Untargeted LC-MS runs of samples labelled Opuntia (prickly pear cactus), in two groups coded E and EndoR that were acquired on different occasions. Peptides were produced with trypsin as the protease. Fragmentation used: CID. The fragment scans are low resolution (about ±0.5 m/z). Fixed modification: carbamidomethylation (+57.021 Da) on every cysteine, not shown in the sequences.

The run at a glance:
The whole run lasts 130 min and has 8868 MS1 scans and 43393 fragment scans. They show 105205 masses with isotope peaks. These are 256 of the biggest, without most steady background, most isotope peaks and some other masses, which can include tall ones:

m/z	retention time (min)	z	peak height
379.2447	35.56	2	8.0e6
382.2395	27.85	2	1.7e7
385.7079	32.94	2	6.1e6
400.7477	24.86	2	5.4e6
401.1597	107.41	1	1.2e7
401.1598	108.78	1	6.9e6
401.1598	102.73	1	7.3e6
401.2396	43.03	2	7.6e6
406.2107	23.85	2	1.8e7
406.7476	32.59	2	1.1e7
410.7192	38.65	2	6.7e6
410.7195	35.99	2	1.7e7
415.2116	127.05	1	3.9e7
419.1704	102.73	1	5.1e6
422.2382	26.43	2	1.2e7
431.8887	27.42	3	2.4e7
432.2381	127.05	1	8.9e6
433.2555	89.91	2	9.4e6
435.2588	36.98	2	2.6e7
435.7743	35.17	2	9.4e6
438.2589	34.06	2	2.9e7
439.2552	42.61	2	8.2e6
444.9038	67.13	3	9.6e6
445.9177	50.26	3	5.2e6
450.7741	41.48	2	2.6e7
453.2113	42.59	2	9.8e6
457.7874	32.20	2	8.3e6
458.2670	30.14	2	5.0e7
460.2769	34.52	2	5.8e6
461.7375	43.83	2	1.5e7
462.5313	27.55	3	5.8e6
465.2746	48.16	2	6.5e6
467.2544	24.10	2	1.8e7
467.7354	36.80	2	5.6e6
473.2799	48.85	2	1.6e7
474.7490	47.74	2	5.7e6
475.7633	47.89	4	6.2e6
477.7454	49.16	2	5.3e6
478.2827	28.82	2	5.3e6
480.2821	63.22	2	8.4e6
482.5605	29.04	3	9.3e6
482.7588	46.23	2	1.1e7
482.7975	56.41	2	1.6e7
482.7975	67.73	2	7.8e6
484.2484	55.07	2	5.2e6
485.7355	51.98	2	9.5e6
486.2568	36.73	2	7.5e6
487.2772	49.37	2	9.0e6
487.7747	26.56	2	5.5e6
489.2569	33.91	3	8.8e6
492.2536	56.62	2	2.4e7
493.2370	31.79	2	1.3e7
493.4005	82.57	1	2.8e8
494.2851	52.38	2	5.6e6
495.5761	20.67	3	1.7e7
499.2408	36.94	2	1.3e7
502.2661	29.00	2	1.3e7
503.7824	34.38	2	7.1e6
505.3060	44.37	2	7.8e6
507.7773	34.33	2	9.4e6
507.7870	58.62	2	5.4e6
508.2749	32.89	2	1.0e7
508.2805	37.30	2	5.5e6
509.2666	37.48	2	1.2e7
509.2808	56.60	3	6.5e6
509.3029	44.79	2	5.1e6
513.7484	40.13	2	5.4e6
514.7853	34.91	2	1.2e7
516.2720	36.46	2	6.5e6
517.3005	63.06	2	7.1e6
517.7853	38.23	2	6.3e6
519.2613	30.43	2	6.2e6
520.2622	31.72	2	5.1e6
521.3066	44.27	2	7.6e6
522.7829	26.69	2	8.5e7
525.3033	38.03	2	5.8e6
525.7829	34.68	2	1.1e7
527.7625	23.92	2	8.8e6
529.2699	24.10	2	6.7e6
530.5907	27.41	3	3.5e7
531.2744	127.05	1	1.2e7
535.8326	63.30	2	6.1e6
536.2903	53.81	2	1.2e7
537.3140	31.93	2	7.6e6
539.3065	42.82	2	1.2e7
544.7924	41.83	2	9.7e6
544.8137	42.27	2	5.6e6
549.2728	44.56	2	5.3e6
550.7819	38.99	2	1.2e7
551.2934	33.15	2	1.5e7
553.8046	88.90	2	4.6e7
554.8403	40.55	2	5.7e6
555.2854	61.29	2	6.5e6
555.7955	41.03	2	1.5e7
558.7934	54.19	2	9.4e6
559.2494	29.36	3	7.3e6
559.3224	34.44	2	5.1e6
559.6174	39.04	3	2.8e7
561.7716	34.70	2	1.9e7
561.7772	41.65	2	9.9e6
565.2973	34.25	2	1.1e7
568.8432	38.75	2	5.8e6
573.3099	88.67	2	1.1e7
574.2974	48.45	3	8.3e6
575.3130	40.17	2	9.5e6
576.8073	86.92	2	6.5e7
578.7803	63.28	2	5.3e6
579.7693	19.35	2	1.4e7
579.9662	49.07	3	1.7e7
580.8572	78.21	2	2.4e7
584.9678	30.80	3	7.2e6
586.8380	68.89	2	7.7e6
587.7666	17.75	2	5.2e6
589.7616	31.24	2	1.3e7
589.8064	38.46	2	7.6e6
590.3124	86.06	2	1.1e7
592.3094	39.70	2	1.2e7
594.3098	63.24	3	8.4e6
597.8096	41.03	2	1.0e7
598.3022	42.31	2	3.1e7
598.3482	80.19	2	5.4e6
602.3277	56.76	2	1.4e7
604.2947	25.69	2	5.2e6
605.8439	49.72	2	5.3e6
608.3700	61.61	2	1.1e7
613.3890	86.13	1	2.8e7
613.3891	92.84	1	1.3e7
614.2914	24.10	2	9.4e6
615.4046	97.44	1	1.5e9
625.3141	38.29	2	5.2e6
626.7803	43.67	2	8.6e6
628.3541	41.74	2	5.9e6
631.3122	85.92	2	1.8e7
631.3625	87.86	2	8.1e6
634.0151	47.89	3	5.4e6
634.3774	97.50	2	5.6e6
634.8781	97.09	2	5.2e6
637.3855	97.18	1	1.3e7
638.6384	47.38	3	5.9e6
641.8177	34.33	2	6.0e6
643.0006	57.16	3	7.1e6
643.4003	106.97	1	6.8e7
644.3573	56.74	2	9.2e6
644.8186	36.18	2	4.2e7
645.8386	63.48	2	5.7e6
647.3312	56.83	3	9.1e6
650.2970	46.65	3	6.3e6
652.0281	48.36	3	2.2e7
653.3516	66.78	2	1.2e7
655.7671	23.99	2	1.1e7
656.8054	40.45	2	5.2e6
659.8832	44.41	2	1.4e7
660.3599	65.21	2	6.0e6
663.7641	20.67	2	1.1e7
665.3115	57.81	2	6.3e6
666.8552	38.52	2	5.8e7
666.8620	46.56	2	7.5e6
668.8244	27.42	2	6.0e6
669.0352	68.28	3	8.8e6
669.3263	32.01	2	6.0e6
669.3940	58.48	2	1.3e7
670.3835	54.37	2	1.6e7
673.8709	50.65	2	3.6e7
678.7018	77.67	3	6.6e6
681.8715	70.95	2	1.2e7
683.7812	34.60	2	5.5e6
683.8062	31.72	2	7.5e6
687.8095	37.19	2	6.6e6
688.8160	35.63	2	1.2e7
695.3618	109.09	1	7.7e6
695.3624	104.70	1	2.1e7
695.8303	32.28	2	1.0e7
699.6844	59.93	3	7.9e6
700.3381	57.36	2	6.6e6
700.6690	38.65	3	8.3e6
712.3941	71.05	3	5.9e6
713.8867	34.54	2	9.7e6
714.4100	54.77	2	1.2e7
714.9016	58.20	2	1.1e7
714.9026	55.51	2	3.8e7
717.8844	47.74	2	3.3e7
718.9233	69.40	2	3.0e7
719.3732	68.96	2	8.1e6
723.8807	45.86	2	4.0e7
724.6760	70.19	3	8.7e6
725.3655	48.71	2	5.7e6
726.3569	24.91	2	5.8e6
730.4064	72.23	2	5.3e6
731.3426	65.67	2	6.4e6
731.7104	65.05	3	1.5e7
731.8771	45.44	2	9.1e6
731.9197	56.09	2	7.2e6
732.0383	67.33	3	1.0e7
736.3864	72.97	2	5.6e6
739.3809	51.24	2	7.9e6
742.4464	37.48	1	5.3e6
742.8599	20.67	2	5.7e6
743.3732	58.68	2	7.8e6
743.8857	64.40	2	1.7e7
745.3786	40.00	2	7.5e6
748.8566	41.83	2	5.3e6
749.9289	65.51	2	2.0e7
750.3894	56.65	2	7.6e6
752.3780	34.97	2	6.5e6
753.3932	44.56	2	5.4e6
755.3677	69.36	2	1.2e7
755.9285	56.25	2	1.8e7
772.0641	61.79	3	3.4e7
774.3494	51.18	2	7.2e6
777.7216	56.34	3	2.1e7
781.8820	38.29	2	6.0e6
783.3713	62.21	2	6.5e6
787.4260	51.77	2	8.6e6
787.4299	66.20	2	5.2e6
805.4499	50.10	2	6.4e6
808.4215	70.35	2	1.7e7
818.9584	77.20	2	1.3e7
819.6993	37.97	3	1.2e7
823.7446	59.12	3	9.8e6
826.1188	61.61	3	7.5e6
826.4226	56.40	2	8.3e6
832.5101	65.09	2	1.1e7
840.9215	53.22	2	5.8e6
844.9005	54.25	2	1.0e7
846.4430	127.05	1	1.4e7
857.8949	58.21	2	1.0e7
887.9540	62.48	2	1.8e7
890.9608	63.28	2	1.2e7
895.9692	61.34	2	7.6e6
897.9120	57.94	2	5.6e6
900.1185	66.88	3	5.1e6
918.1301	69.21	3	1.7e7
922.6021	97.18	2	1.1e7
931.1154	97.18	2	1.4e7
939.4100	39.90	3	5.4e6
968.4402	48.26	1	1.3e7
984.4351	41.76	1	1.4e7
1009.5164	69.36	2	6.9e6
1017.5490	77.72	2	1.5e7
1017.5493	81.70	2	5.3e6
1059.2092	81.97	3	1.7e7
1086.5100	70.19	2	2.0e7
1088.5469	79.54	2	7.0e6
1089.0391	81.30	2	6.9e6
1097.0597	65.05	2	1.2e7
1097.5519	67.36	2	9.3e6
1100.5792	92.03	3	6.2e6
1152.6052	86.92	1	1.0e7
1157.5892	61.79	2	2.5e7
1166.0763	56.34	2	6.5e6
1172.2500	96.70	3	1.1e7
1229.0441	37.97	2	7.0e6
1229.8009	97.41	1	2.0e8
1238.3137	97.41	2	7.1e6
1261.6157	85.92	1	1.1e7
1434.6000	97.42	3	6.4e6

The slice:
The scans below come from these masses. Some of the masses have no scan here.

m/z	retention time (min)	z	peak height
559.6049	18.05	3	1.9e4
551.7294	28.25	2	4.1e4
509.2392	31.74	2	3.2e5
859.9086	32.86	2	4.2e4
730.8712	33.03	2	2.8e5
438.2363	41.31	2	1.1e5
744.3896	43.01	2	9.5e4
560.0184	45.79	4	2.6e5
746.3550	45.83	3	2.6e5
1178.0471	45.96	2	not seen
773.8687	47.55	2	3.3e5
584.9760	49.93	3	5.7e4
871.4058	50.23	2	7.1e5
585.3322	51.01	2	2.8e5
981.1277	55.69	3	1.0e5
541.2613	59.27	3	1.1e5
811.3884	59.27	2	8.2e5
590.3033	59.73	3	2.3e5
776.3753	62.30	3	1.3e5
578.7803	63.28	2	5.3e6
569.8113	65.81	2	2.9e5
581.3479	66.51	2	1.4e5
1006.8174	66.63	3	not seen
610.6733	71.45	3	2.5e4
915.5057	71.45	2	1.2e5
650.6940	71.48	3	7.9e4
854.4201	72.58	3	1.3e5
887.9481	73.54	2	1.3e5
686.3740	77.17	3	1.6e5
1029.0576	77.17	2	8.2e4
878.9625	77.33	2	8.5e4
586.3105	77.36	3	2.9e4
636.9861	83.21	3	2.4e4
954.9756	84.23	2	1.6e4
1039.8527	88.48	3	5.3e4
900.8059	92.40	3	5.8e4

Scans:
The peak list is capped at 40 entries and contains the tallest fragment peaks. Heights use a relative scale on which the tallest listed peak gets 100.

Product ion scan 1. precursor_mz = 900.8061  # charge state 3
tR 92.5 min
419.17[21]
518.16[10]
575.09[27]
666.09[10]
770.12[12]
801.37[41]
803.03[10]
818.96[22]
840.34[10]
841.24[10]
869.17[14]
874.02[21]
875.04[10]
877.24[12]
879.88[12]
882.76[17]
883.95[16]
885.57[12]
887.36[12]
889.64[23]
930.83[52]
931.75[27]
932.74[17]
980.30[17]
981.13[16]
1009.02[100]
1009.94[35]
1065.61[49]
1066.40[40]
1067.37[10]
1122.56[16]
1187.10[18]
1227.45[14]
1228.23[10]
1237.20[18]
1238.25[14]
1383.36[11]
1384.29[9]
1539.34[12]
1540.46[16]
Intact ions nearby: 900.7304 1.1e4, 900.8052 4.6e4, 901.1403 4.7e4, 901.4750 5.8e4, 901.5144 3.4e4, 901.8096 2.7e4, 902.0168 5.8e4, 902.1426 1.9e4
Peaks accounted for:
m/z 889.64: y7
m/z 887.36: y15++
m/z 930.83: y16++
m/z 980.30: y17++
m/z 1009.02: y18++
m/z 1065.61: y19++
m/z 1187.10: y21++
m/z 1237.20: y22++
m/z 840.34: b8
m/z 801.37: y6-NH3
m/z 1122.56: y9-NH3 or y20++
Peptide candidates:
1. LNTEILGVSVDSVFSHLAWIQTDR, 90%

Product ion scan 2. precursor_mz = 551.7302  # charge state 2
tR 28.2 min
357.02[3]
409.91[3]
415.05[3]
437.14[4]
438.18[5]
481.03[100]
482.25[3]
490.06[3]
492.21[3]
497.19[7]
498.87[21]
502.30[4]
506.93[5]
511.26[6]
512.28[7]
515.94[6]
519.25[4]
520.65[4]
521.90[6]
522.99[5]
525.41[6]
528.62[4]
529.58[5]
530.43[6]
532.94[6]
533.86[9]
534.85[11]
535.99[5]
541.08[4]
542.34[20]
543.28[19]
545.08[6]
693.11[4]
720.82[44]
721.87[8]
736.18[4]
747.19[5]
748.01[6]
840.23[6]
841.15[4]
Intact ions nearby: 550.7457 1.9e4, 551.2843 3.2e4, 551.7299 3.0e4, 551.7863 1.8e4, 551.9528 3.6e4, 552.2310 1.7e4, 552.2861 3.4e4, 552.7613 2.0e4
Peaks accounted for:
m/z 512.28: y5-H2O
Peptide candidates:
1. DM[Oxidation]FYDGNPK, 90%

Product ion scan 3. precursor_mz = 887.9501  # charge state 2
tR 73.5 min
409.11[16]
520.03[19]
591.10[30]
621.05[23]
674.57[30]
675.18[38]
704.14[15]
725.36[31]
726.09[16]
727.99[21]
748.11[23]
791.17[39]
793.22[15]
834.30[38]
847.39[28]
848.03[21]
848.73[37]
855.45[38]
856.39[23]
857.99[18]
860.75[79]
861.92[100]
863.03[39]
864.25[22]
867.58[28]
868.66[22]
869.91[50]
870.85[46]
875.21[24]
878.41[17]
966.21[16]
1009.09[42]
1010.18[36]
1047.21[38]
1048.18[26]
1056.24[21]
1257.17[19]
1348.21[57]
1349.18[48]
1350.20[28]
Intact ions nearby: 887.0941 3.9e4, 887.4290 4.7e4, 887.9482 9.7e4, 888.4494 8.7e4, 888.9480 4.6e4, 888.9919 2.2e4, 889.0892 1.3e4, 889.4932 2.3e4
Peaks accounted for:
m/z 520.03: y4
m/z 591.10: y5
m/z 704.14: y6
m/z 791.17: y7
m/z 1009.09: y9
m/z 1348.21: y12
m/z 675.18: y12++
m/z 725.36: y13++
m/z 409.11: b4-H2O
m/z 748.11: b7-H2O
m/z 966.21: b9-H2O
m/z 1349.18: y12 M+1
Peptide candidates:
1. EPVTPELFASLAEDTR, 75%
2. other, 25%

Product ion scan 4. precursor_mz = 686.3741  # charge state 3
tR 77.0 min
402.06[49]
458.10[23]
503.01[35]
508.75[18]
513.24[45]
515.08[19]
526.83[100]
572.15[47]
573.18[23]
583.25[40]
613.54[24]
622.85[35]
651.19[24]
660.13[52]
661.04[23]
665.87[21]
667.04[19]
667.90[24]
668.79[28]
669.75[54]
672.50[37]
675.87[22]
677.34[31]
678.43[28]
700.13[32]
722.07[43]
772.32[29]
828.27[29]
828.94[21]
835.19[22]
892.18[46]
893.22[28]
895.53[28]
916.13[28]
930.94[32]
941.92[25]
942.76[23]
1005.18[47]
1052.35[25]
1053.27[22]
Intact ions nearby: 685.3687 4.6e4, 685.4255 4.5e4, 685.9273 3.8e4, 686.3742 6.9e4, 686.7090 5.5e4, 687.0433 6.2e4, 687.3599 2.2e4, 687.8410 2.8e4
Peaks accounted for:
m/z 402.06: y3
m/z 515.08: y4
m/z 572.15: y5
m/z 700.13: y6
m/z 1052.35: y10
m/z 526.83: y10++
m/z 583.25: y11++
m/z 722.07: b7
m/z 892.18: b9
m/z 1005.18: b10
m/z 503.01: b10++
m/z 622.85: b13++
m/z 828.27: b17++
m/z 941.92: b19++
m/z 613.54: b13-H2O++
m/z 573.18: y5 M+1
m/z 893.22: b9 M+1
Peptide candidates:
1. TSEM[Oxidation]SAVGLLPAALQGINIR, 90%

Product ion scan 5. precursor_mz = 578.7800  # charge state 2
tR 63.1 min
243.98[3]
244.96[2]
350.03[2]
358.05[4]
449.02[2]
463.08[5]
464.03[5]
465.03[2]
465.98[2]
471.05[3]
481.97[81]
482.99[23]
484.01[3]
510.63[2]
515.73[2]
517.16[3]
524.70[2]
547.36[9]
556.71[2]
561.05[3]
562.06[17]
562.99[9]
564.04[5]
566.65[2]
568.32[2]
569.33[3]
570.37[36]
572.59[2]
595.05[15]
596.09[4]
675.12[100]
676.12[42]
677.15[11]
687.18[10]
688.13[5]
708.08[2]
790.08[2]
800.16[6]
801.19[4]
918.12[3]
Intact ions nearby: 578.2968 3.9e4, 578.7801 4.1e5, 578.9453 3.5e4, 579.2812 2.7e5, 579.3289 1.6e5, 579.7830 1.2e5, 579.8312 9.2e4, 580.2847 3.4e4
Peaks accounted for:
m/z 481.97: y4
m/z 595.05: y5
m/z 708.08: y6
m/z 449.02: b4
m/z 562.06: b5
m/z 675.12: b6
m/z 790.08: b7
m/z 918.12: b8
m/z 482.99: y4 M+1
m/z 596.09: y5 M+1
m/z 676.12: b6 M+1
Peptide candidates:
1. LGDYLIDQGY, 75%
2. IGDYLIDQGY, 20%
These differ only by I and L, which have the same mass.

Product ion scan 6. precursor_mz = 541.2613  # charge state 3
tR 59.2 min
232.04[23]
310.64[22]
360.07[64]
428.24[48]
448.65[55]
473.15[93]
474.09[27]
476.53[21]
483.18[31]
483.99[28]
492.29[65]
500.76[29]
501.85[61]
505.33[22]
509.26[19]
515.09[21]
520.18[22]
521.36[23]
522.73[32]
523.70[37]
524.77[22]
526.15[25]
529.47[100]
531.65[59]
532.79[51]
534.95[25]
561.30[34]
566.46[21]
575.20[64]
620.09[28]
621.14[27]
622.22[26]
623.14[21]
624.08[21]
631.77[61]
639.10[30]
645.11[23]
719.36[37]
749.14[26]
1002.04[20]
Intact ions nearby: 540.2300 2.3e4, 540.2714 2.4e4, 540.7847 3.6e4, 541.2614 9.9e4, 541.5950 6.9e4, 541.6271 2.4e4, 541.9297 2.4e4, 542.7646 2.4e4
Peaks accounted for:
m/z 232.04: y2
m/z 360.07: y3
m/z 473.15: y4
m/z 620.09: y5
m/z 310.64: y5++
m/z 749.14: y6
m/z 448.65: y7++
m/z 492.29: y8++
m/z 526.15: b4
m/z 639.10: b5
m/z 501.85: b8++
m/z 575.20: b9++
m/z 631.77: b10++
m/z 428.24: b7-H2O++
m/z 474.09: y4 M+1
Peptide candidates:
1. QAYYLSM[Oxidation]EFLQGR, 99%

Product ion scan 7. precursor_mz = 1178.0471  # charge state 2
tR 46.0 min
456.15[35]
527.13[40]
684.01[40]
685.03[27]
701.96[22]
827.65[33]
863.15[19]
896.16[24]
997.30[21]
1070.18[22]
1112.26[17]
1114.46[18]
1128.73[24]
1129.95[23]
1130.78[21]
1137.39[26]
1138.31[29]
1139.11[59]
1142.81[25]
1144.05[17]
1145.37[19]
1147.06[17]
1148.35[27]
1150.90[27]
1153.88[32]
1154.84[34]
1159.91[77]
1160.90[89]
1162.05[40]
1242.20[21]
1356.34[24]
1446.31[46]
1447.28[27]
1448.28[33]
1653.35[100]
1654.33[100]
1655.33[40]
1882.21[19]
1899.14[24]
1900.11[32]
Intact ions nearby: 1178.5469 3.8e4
Peaks accounted for:
m/z 456.15: y4
m/z 527.13: y5
m/z 896.16: y9
m/z 997.30: y10
m/z 1112.26: y11
m/z 1356.34: y13
m/z 1653.35: y16
m/z 827.65: y16++
m/z 863.15: y17++
m/z 701.96: b6
m/z 1114.46: b10
m/z 684.01: b6-H2O
m/z 1654.33: y16 M+1
Peptide candidates:
1. EEEENAPAEDEDTGAQIAPIVK, 90%

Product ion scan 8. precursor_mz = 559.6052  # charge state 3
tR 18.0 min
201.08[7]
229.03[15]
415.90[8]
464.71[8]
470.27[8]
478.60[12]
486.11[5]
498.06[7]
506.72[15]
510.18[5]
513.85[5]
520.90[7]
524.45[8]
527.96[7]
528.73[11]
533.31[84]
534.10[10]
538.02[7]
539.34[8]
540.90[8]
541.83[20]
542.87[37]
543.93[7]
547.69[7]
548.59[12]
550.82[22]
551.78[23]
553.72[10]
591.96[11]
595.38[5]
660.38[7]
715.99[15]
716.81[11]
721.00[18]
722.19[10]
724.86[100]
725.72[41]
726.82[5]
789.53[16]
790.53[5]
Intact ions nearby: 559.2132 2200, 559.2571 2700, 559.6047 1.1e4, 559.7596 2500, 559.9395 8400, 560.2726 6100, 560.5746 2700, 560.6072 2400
Peaks accounted for:
m/z 591.96: y5
m/z 721.00: y6
m/z 660.38: y11++
m/z 724.86: y12++
m/z 789.53: y13++
m/z 229.03: b2
m/z 478.60: b8++
m/z 542.87: b9++
m/z 553.72: parent-H2O+++
Peptide candidates:
1. VEEEQKNVEEQTSK, 99%

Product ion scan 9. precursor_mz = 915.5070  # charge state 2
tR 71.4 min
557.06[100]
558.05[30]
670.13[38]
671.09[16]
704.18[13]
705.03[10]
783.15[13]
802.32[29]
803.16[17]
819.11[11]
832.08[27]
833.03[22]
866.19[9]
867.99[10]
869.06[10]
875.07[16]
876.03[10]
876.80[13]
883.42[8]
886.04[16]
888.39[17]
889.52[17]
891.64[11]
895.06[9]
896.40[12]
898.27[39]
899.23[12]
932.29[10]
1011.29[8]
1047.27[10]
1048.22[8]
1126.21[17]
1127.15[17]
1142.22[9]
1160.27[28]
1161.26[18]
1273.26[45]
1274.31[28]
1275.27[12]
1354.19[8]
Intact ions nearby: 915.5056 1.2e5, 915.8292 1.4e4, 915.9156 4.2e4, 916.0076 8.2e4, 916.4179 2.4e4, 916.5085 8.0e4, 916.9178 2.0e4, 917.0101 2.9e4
Peaks accounted for:
m/z 557.06: y6
m/z 670.13: y7
m/z 783.15: y8
m/z 898.27: y9
m/z 1011.29: y10
m/z 1126.21: y11
m/z 802.32: y16++
m/z 704.18: b7
m/z 819.11: b8
m/z 932.29: b9
m/z 1047.27: b10
m/z 1160.27: b11
m/z 1273.26: b12
m/z 558.05: y6 M+1
m/z 671.09: y7 M+1
m/z 899.23: y9 M+1
m/z 1048.22: b10 M+1
m/z 1161.26: b11 M+1
m/z 1274.31: b12 M+1
Peptide candidates:
1. IIYSGGIDLDILPQGAGK, 90%

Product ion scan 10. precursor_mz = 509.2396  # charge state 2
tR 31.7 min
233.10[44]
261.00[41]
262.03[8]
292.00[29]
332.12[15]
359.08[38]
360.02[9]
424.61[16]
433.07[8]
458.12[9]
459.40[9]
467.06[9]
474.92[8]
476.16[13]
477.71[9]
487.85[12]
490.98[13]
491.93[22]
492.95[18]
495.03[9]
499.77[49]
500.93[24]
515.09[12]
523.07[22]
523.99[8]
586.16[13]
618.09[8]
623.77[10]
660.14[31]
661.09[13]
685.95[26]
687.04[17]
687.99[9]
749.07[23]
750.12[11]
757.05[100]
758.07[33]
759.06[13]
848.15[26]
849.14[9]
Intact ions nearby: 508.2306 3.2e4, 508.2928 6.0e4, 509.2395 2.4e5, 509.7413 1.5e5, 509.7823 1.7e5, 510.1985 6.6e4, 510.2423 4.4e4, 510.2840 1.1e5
Peaks accounted for:
m/z 523.07: y5
m/z 685.95: y6
m/z 757.05: y7
m/z 261.00: b2
m/z 332.12: b3
m/z 495.03: b4
m/z 233.10: a2
m/z 499.77: parent-H2O++
m/z 523.99: y5 M+1
m/z 758.07: y7 M+1
Peptide candidates:
1. FLAYGDM[Oxidation]GK, 35%
2. other, 65%

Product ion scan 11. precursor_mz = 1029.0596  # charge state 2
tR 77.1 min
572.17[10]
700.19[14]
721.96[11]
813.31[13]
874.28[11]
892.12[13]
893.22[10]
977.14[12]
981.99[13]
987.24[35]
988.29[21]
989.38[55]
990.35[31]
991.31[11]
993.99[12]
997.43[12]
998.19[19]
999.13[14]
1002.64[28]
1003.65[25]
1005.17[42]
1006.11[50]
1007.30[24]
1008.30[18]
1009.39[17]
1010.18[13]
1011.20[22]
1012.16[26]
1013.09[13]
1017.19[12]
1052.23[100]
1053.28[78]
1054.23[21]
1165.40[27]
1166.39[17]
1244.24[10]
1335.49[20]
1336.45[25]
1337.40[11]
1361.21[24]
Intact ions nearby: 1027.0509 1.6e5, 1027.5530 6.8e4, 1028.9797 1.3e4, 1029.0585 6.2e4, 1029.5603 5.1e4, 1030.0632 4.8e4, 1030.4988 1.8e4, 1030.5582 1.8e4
Same neutral mass as scan 4, in a different charge state and at about the same time. Shared peaks include that scan's b7, b9, b10, y5, y6 and y10.
Peaks accounted for:
m/z 572.17: y5
m/z 700.19: y6
m/z 813.31: y7
m/z 1052.23: y10
m/z 1165.40: y11
m/z 1335.49: y13
m/z 721.96: b7
m/z 892.12: b9
m/z 1005.17: b10
m/z 1244.24: b13
m/z 987.24: b10-H2O
m/z 893.22: b9 M+1
m/z 988.29: b10-H2O M+1
m/z 1053.28: y10 M+1
m/z 1166.39: y11 M+1
Peptide candidates:
1. TSEM[Oxidation]SAVGLLPAALQGINIR, 90%

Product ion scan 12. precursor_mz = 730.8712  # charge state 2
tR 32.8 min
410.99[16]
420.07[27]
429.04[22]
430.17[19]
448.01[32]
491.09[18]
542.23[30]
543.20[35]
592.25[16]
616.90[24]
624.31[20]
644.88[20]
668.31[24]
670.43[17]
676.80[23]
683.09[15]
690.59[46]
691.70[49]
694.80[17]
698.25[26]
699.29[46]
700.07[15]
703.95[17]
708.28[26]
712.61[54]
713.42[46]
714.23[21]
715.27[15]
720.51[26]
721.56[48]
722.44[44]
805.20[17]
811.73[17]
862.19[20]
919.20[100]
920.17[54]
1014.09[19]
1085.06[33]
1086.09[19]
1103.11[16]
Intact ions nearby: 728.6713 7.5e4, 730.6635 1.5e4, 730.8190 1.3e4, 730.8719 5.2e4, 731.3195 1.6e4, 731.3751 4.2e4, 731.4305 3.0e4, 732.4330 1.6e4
Peaks accounted for:
m/z 420.07: y4
m/z 491.09: y5
m/z 592.25: y6
m/z 805.20: y8
m/z 862.19: y9
m/z 919.20: y10
m/z 616.90: y13++
m/z 429.04: b4
m/z 542.23: b5
m/z 410.99: b4-H2O
m/z 721.56: parent-H2O++
m/z 920.17: y10 M+1
Peptide candidates:
1. EVEAIGGNVTASASR, 99%

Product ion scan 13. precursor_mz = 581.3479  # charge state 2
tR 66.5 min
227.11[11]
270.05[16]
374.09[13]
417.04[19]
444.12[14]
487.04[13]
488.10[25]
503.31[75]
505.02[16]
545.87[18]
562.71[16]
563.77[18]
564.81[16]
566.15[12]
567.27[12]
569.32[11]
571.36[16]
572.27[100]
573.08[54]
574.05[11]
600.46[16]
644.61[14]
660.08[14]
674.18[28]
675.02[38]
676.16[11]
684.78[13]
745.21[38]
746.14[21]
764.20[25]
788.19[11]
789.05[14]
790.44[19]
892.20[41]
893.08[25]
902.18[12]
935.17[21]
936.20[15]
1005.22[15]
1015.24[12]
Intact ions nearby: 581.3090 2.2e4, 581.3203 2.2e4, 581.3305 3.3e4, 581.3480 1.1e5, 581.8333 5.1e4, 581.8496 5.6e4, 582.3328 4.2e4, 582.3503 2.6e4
Peaks accounted for:
m/z 444.12: y4
m/z 674.18: y6
m/z 745.21: y7
m/z 892.20: y8
m/z 1005.22: y9
m/z 503.31: y9++
m/z 270.05: b3
m/z 417.04: b4
m/z 488.10: b5
m/z 789.05: b8
m/z 902.18: b9
m/z 1015.24: b10
m/z 572.27: parent-H2O++
m/z 746.14: y7 M+1
m/z 893.08: y8 M+1
Peptide candidates:
1. GVLFATEALLK, 99%

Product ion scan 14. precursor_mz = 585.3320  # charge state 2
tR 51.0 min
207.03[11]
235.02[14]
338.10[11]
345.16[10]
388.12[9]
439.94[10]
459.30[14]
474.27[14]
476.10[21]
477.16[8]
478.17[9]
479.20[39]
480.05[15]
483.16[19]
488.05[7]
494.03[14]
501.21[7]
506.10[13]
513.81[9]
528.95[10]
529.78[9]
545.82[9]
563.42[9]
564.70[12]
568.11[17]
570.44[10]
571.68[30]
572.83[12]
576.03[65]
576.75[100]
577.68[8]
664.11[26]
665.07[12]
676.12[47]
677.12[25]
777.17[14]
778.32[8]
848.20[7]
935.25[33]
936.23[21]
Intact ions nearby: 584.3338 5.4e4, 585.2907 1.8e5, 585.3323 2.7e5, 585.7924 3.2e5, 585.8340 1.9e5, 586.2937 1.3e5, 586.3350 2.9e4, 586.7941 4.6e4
Peaks accounted for:
m/z 388.12: y4
m/z 501.21: y5
m/z 664.11: y6
m/z 777.17: y7
m/z 848.20: y8
m/z 935.25: y9
m/z 235.02: b2
m/z 506.10: b5
m/z 488.05: b5-H2O
m/z 207.03: a2
m/z 576.03: parent-H2O++
m/z 665.07: y6 M+1
m/z 778.32: y7 M+1
m/z 936.23: y9 M+1
Peptide candidates:
1. YASALYLAAVK, 98%

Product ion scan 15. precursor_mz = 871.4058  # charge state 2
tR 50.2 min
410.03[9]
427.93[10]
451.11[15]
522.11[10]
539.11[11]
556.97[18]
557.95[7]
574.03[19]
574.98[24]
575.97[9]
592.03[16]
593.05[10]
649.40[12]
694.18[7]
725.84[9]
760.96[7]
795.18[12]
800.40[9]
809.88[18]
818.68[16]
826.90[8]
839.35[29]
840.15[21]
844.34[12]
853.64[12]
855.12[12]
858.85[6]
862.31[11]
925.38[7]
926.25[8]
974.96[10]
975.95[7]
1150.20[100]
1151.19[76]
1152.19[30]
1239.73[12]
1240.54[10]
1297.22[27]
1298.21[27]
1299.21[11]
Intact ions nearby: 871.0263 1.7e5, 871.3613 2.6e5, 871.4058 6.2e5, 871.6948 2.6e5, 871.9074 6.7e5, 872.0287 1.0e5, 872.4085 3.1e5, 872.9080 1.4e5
Peaks accounted for:
m/z 451.11: y3
m/z 522.11: y4
m/z 694.18: y6
m/z 795.18: y7
m/z 1150.20: y10
m/z 1297.22: y11
m/z 649.40: y11++
m/z 592.03: b6
m/z 427.93: b5-NH3
m/z 574.03: b6-H2O
m/z 574.98: b6-NH3
m/z 862.31: parent-H2O++
m/z 575.97: b6-NH3 M+1
m/z 1151.19: y10 M+1
m/z 1298.21: y11 M+1
Peptide candidates:
1. GSNGEFPEETTAAYLR, 99%

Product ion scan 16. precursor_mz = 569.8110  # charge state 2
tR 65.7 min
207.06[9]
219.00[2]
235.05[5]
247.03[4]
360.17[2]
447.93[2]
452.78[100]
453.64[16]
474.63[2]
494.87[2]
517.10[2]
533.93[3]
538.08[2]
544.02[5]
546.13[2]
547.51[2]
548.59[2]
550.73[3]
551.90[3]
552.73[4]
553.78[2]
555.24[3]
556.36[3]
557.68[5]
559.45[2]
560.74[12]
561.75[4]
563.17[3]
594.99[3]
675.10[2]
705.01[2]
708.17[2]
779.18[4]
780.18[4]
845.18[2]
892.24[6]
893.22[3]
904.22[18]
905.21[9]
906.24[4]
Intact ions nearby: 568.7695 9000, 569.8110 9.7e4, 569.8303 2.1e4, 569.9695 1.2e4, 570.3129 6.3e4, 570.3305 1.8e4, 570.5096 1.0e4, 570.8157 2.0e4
Peaks accounted for:
m/z 594.99: y5
m/z 708.17: y6
m/z 904.22: y8
m/z 452.78: y8++
m/z 235.05: b2
m/z 544.02: b5
m/z 207.06: a2
m/z 560.74: parent-H2O++
Peptide candidates:
1. SFPVLFDVSK, 99%

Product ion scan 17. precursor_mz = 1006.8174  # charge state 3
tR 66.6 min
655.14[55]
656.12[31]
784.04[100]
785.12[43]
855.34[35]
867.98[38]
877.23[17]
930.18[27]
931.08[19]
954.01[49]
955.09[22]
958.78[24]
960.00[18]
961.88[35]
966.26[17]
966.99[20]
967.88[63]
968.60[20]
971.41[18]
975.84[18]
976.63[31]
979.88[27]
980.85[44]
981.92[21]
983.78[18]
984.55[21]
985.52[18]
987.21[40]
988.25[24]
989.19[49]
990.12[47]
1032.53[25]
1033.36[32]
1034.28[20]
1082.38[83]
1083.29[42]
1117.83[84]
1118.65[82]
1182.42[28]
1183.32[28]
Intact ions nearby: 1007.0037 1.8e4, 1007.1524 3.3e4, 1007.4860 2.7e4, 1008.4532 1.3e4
Peaks accounted for:
m/z 655.14: y7
m/z 784.04: y8
m/z 855.34: y9
m/z 967.88: y22++
m/z 930.18: b8
m/z 987.21: b9
m/z 961.88: b20++
m/z 1033.36: b22++
m/z 1082.38: b23++
m/z 1117.83: b24++
m/z 1182.42: b25++
m/z 656.12: y7 M+1
m/z 785.12: y8 M+1
m/z 931.08: b8 M+1
m/z 988.25: b9 M+1
Peptide candidates:
1. AVVDDDEWGPDPEAGGAAVAAAVAEPAPTAAK, 60%
2. other, 40%

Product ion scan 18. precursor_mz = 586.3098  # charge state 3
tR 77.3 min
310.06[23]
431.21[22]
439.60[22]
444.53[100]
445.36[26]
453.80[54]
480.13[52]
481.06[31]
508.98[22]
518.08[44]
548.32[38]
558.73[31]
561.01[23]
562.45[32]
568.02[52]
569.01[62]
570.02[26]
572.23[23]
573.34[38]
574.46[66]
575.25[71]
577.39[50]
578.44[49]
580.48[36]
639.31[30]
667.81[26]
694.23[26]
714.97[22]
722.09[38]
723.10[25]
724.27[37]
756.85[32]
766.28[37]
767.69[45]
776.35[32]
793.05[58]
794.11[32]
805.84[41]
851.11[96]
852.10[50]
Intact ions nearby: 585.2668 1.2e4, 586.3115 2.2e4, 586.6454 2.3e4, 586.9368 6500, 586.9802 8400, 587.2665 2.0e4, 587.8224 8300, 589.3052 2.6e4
Peaks accounted for:
m/z 310.06: y2
m/z 480.13: y4
m/z 722.09: y6
m/z 851.11: y7
m/z 793.05: b7
m/z 453.80: b8++
m/z 518.08: b9++
m/z 639.31: b11++
m/z 667.81: b12++
m/z 724.27: b13++
m/z 805.84: b14++
m/z 508.98: b9-H2O++
m/z 794.11: b7 M+1
m/z 852.10: y7 M+1
Peptide candidates:
1. VPFYGQTLEELGLYK, 90%

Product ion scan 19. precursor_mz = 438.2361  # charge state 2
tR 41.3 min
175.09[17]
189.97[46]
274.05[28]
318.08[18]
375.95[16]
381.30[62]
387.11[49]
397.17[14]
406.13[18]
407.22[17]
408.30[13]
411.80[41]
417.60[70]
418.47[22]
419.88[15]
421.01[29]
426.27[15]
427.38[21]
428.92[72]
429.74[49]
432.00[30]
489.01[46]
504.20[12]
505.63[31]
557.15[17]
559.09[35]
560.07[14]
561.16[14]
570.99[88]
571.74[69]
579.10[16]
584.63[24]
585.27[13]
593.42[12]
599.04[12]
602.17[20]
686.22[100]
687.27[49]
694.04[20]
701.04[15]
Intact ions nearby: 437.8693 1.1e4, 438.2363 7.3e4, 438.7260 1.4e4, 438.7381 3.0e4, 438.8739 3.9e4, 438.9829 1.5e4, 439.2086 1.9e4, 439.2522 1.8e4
Peaks accounted for:
m/z 175.09: y1
m/z 274.05: y2
m/z 387.11: y3
m/z 557.15: y5
m/z 686.22: y6
m/z 189.97: b1
m/z 375.95: b3
m/z 489.01: b4
m/z 602.17: b5
m/z 428.92: parent-H2O++
m/z 687.27: y6 M+1
Peptide candidates:
1. [Acetyl]-M[Oxidation]EGIIVR, 75%
2. other, 25%

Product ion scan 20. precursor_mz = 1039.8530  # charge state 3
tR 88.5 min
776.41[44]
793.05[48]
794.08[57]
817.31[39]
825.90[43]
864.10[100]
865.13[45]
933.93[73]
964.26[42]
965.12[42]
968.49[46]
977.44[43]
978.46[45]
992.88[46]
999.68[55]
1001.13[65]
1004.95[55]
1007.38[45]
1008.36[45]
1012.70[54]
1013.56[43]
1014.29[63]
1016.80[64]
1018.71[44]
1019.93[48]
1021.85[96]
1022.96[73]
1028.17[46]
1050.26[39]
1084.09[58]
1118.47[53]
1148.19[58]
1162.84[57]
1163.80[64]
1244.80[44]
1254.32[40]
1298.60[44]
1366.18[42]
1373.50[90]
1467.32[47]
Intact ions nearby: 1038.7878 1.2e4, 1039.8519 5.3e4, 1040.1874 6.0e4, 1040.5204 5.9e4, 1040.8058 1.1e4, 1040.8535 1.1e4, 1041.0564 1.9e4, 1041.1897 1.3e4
Peaks accounted for:
m/z 793.05: y7
m/z 864.10: y8
m/z 1050.26: y10
m/z 1467.32: y14
m/z 1373.50: y25++
m/z 776.41: b14++
m/z 825.90: b15++
m/z 933.93: b17++
m/z 977.44: b18++
m/z 1162.84: b22++
m/z 1298.60: b25++
m/z 865.13: y8 M+1
Peptide candidates:
1. SGINPDDLVFHQLDVTDSNSVASLADFIK, 90%

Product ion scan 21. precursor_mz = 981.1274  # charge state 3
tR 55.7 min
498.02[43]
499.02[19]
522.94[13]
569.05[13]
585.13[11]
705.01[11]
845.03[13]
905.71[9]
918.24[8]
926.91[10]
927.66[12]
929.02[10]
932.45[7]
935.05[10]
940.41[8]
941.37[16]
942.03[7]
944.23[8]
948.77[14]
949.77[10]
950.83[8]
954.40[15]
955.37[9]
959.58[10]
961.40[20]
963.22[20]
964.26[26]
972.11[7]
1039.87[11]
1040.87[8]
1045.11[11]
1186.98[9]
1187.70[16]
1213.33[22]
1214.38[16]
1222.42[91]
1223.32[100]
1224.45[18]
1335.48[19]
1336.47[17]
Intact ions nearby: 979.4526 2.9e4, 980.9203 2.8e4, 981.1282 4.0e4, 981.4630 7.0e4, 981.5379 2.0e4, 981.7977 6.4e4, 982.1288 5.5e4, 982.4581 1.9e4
Peaks accounted for:
m/z 498.02: y4
m/z 569.05: y5
m/z 845.03: y7
m/z 944.23: y8
m/z 1045.11: y9
m/z 948.77: b18++
m/z 1186.98: b22++
m/z 1222.42: b23++
m/z 1335.48: b25++
m/z 942.03: y26-H2O+++
m/z 1039.87: b20-H2O++
m/z 1213.33: y10-H2O or b23-H2O++
m/z 499.02: y4 M+1
Peptide candidates:
1. VAAASAAQCLHAPM[Oxidation]VDTWTVM[Oxidation]EAPEPR, 60%
2. other, 40%

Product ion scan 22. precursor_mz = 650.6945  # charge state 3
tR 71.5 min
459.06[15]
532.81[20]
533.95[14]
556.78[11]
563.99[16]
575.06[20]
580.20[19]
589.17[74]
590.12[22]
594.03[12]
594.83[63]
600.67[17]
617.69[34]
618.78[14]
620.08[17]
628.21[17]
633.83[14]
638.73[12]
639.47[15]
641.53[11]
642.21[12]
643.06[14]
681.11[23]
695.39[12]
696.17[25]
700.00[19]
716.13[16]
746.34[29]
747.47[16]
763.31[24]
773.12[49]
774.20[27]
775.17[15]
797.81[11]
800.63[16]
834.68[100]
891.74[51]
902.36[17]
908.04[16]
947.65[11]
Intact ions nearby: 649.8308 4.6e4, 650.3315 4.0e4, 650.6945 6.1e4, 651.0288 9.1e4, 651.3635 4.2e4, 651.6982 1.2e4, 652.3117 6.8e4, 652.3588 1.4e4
Peaks accounted for:
m/z 695.39: b6
m/z 532.81: b9++
m/z 589.17: b10++
m/z 617.69: b11++
m/z 696.17: b13++
m/z 746.34: b14++
Peptide candidates:
1. EHDLSLLQQLGGVTGLAAK, 90%

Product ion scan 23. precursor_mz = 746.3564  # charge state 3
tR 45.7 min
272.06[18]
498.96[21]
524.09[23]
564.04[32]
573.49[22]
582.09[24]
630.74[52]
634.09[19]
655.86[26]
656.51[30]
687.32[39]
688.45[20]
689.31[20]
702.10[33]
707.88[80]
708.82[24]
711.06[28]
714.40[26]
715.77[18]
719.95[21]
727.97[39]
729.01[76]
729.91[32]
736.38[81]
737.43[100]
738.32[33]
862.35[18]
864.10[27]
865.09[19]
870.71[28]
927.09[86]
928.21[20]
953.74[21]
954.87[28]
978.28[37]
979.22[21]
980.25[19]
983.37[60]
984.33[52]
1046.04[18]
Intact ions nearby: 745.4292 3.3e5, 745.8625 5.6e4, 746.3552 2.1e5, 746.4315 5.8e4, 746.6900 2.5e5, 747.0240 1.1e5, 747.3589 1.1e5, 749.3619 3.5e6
Peaks accounted for:
m/z 870.71: y15++
m/z 927.09: y16++
m/z 983.37: y17++
m/z 272.06: b3
m/z 524.09: b9++
m/z 630.74: b11++
m/z 687.32: b12++
m/z 953.74: b17++
m/z 1046.04: b19++
Peptide candidates:
1. DGVLICHHDVNLDDTSDIAK, 99%

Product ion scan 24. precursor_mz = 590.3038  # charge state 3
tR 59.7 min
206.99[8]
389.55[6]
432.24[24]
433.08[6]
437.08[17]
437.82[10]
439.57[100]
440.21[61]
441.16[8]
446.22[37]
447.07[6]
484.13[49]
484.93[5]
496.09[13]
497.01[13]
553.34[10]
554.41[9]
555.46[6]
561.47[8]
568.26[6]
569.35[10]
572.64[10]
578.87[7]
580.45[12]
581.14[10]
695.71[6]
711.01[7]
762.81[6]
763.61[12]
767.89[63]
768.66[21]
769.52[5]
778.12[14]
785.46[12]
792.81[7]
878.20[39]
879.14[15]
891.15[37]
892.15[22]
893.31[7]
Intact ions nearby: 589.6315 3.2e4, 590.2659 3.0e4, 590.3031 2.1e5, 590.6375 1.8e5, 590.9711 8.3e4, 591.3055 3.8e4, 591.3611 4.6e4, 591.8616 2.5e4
Peaks accounted for:
m/z 878.20: y7
m/z 439.57: y7++
m/z 496.09: y8++
m/z 792.81: y13++
m/z 206.99: b4++
m/z 778.12: b7
m/z 389.55: b7++
m/z 891.15: b8
m/z 446.22: b8++
m/z 568.26: b10++
m/z 763.61: b13++
m/z 437.08: b8-H2O++
m/z 879.14: y7 M+1
m/z 892.15: b8 M+1
Peptide candidates:
1. SPDIHDILPM[Oxidation]YNIPK, 60%
2. other, 40%

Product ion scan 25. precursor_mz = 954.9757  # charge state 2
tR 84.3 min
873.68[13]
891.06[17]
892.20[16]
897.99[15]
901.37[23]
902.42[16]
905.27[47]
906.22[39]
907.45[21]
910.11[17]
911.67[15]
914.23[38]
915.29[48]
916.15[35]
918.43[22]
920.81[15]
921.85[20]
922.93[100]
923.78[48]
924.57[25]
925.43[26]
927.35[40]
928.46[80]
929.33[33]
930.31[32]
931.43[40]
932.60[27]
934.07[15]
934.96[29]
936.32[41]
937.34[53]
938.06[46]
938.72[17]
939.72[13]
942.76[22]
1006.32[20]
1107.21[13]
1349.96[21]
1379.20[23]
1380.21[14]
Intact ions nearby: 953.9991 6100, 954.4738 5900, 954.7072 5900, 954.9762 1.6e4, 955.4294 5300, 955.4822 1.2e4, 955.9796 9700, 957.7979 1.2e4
Peaks accounted for: none
Peptide candidates:
1. VPSDMPLYDILNEFQK, 45%
2. ARHYCNISLSETSKSR, 5%
3. other, 50%
The evidence is split between these peptides.

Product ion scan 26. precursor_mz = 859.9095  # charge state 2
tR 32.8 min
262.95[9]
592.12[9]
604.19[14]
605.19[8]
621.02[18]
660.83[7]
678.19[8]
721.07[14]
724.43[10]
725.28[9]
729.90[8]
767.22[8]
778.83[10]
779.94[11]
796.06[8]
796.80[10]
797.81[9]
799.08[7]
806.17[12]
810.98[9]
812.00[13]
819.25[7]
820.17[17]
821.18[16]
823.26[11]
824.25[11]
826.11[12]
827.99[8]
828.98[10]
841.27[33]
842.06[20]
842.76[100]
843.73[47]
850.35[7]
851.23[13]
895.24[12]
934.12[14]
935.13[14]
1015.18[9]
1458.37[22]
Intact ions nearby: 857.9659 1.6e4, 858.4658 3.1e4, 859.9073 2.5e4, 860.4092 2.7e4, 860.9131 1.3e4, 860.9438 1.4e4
Peaks accounted for:
m/z 592.12: y5
m/z 721.07: y6
m/z 820.17: y7
m/z 934.12: y8
m/z 767.22: b6-H2O
Peptide candidates:
1. [Acetyl]-VEEEQKNVEEQTSK, 90%

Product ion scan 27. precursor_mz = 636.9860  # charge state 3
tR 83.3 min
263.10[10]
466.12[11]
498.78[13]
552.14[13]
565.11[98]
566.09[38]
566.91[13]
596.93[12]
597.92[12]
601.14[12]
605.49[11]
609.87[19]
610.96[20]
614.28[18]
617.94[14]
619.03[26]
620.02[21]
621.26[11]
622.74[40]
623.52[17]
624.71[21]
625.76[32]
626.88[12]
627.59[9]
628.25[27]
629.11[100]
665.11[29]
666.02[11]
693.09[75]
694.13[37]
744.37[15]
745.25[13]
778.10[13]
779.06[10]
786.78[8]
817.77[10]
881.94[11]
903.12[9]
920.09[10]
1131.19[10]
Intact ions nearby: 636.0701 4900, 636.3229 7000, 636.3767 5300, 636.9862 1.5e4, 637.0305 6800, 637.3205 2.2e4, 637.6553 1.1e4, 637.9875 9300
Peaks accounted for:
m/z 665.11: y5
m/z 622.74: b11++
m/z 744.37: b13++
m/z 817.77: b14++
m/z 881.94: b15++
m/z 666.02: y5 M+1
Peptide candidates:
1. VPADM[Oxidation]PLYDILNEFQK, 75%
2. VPSDMPLYDILNEFQK, 5%
3. other, 20%
The evidence is split between these peptides.

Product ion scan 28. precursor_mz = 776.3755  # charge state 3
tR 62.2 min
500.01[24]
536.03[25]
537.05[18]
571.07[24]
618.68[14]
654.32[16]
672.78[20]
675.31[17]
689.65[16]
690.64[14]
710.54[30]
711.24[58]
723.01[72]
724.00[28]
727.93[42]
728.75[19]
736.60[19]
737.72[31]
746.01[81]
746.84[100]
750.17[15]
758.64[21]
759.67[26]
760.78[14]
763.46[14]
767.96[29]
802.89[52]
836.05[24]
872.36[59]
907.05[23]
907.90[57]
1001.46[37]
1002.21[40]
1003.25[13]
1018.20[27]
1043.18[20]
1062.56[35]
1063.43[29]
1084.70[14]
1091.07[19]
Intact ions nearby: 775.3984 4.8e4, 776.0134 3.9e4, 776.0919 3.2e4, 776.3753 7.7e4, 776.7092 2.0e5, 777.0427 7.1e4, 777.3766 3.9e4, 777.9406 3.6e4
Peaks accounted for:
m/z 723.01: y7
m/z 836.05: y8
m/z 618.68: b11++
m/z 746.84: b14++
m/z 802.89: b15++
m/z 1062.56: b20++
m/z 675.31: b12++ or y13++
m/z 710.54: y14++ or b13++
m/z 907.05: y9 or b8
m/z 1091.07: b21++ or y11
m/z 724.00: y7 M+1
Peptide candidates:
1. LADLVEEHAEELAALDAM[Oxidation]DAGK, 90%

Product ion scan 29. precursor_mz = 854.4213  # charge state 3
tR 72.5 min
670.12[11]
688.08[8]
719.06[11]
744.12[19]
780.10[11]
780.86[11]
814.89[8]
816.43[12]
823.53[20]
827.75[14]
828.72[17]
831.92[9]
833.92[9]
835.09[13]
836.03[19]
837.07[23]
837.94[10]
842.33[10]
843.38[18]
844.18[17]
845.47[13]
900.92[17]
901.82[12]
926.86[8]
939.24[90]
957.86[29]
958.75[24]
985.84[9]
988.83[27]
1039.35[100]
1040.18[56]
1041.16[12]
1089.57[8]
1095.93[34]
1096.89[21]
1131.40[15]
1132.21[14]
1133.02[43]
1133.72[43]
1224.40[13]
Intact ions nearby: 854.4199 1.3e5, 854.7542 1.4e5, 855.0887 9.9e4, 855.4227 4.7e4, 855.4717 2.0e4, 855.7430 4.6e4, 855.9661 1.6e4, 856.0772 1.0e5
Peaks accounted for:
m/z 900.92: y14++
m/z 957.86: y15++
m/z 1039.35: y16++
m/z 1095.93: y17++
Peptide candidates:
1. LGEALYNIQFEQHWLEAQTDR, 99%

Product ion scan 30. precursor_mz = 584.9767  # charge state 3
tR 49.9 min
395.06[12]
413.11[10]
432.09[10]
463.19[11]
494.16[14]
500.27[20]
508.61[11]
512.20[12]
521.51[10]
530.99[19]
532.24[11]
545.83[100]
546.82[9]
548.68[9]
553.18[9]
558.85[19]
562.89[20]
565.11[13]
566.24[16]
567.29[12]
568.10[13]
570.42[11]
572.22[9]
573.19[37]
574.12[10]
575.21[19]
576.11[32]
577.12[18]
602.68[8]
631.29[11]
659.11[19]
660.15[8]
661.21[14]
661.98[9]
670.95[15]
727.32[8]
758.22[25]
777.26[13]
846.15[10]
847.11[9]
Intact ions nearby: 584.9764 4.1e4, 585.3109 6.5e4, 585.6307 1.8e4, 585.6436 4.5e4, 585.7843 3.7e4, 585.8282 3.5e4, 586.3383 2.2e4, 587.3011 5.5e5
Peaks accounted for:
m/z 432.09: y3
m/z 463.19: y8++
m/z 670.95: y13++
m/z 727.32: y14++
Peptide candidates:
1. VTVLGTSGLSGSYVEQR, 45%
2. VTVLGTSGISGSYVEQR, 45%
These differ only by I and L, which have the same mass.

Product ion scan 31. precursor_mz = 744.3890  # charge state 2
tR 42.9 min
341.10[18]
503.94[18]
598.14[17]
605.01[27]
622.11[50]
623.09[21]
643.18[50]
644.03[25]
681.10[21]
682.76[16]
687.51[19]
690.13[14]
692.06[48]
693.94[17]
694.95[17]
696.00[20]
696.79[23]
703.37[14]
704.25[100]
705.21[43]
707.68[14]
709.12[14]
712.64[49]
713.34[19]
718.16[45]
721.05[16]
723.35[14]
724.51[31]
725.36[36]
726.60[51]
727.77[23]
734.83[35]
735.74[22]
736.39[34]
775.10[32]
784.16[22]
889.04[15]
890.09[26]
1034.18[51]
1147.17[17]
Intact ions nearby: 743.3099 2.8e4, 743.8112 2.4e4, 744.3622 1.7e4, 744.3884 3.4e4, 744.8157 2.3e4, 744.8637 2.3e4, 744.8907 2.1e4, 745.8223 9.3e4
Peaks accounted for:
m/z 503.94: y5
m/z 704.25: y7
m/z 775.10: y8
m/z 890.09: y9
m/z 1034.18: y11
m/z 1147.17: y12
m/z 687.51: y14++
m/z 341.10: b3
m/z 598.14: b6
m/z 713.34: b7
m/z 784.16: b8
m/z 696.00: b7-NH3
m/z 705.21: y7 M+1
Peptide candidates:
1. LNILGSDAAEAQASK, 99%

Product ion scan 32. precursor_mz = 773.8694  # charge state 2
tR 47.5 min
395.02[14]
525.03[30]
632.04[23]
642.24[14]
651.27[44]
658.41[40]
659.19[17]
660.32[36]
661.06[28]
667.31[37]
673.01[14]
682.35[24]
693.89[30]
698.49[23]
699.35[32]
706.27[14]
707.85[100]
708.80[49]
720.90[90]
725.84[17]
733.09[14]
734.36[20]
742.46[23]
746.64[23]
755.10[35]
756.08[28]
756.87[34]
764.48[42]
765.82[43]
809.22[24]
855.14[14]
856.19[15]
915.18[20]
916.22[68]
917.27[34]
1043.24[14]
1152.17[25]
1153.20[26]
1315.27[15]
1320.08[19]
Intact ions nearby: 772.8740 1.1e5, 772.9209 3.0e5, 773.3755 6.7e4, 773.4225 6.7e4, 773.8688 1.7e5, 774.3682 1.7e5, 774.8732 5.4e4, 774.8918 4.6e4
Peaks accounted for: none
Peptide candidates: no reliable match

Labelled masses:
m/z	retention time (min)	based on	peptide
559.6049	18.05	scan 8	VEEEQKNVEEQTSK
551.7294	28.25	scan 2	DM[Oxidation]FYDGNPK
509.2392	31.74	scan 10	FLAYGDM[Oxidation]GK (only a guess)
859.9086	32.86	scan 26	[Acetyl]-VEEEQKNVEEQTSK
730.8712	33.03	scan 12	EVEAIGGNVTASASR
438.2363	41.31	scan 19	[Acetyl]-M[Oxidation]EGIIVR (uncertain)
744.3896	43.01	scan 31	LNILGSDAAEAQASK
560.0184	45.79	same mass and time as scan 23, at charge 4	DGVLICHHDVNLDDTSDIAK
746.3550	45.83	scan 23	DGVLICHHDVNLDDTSDIAK
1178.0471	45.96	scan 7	EEEENAPAEDEDTGAQIAPIVK
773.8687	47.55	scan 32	unlabelled
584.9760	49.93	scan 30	VTVLGTSGLSGSYVEQR (I or L uncertain)
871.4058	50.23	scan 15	GSNGEFPEETTAAYLR
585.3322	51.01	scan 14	YASALYLAAVK
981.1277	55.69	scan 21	VAAASAAQCLHAPM[Oxidation]VDTWTVM[Oxidation]EAPEPR (uncertain)
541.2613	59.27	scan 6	QAYYLSM[Oxidation]EFLQGR
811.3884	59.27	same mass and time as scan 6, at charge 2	QAYYLSM[Oxidation]EFLQGR
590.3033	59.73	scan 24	SPDIHDILPM[Oxidation]YNIPK (uncertain)
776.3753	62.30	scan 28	LADLVEEHAEELAALDAM[Oxidation]DAGK
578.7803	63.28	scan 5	LGDYLIDQGY (I or L uncertain)
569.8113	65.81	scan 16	SFPVLFDVSK
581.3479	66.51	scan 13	GVLFATEALLK
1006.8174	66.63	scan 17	AVVDDDEWGPDPEAGGAAVAAAVAEPAPTAAK (uncertain)
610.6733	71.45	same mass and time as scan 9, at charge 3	IIYSGGIDLDILPQGAGK
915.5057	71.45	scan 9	IIYSGGIDLDILPQGAGK
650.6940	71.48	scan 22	EHDLSLLQQLGGVTGLAAK
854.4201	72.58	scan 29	LGEALYNIQFEQHWLEAQTDR
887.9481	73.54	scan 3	EPVTPELFASLAEDTR (uncertain)
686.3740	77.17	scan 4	TSEM[Oxidation]SAVGLLPAALQGINIR
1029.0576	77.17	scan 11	TSEM[Oxidation]SAVGLLPAALQGINIR
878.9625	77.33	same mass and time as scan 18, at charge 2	VPFYGQTLEELGLYK
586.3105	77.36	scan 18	VPFYGQTLEELGLYK
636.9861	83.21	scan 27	VPADM[Oxidation]PLYDILNEFQK (uncertain)
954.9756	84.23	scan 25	VPSDMPLYDILNEFQK (only a guess)
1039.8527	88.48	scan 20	SGINPDDLVFHQLDVTDSNSVASLADFIK
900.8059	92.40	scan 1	LNTEILGVSVDSVFSHLAWIQTDR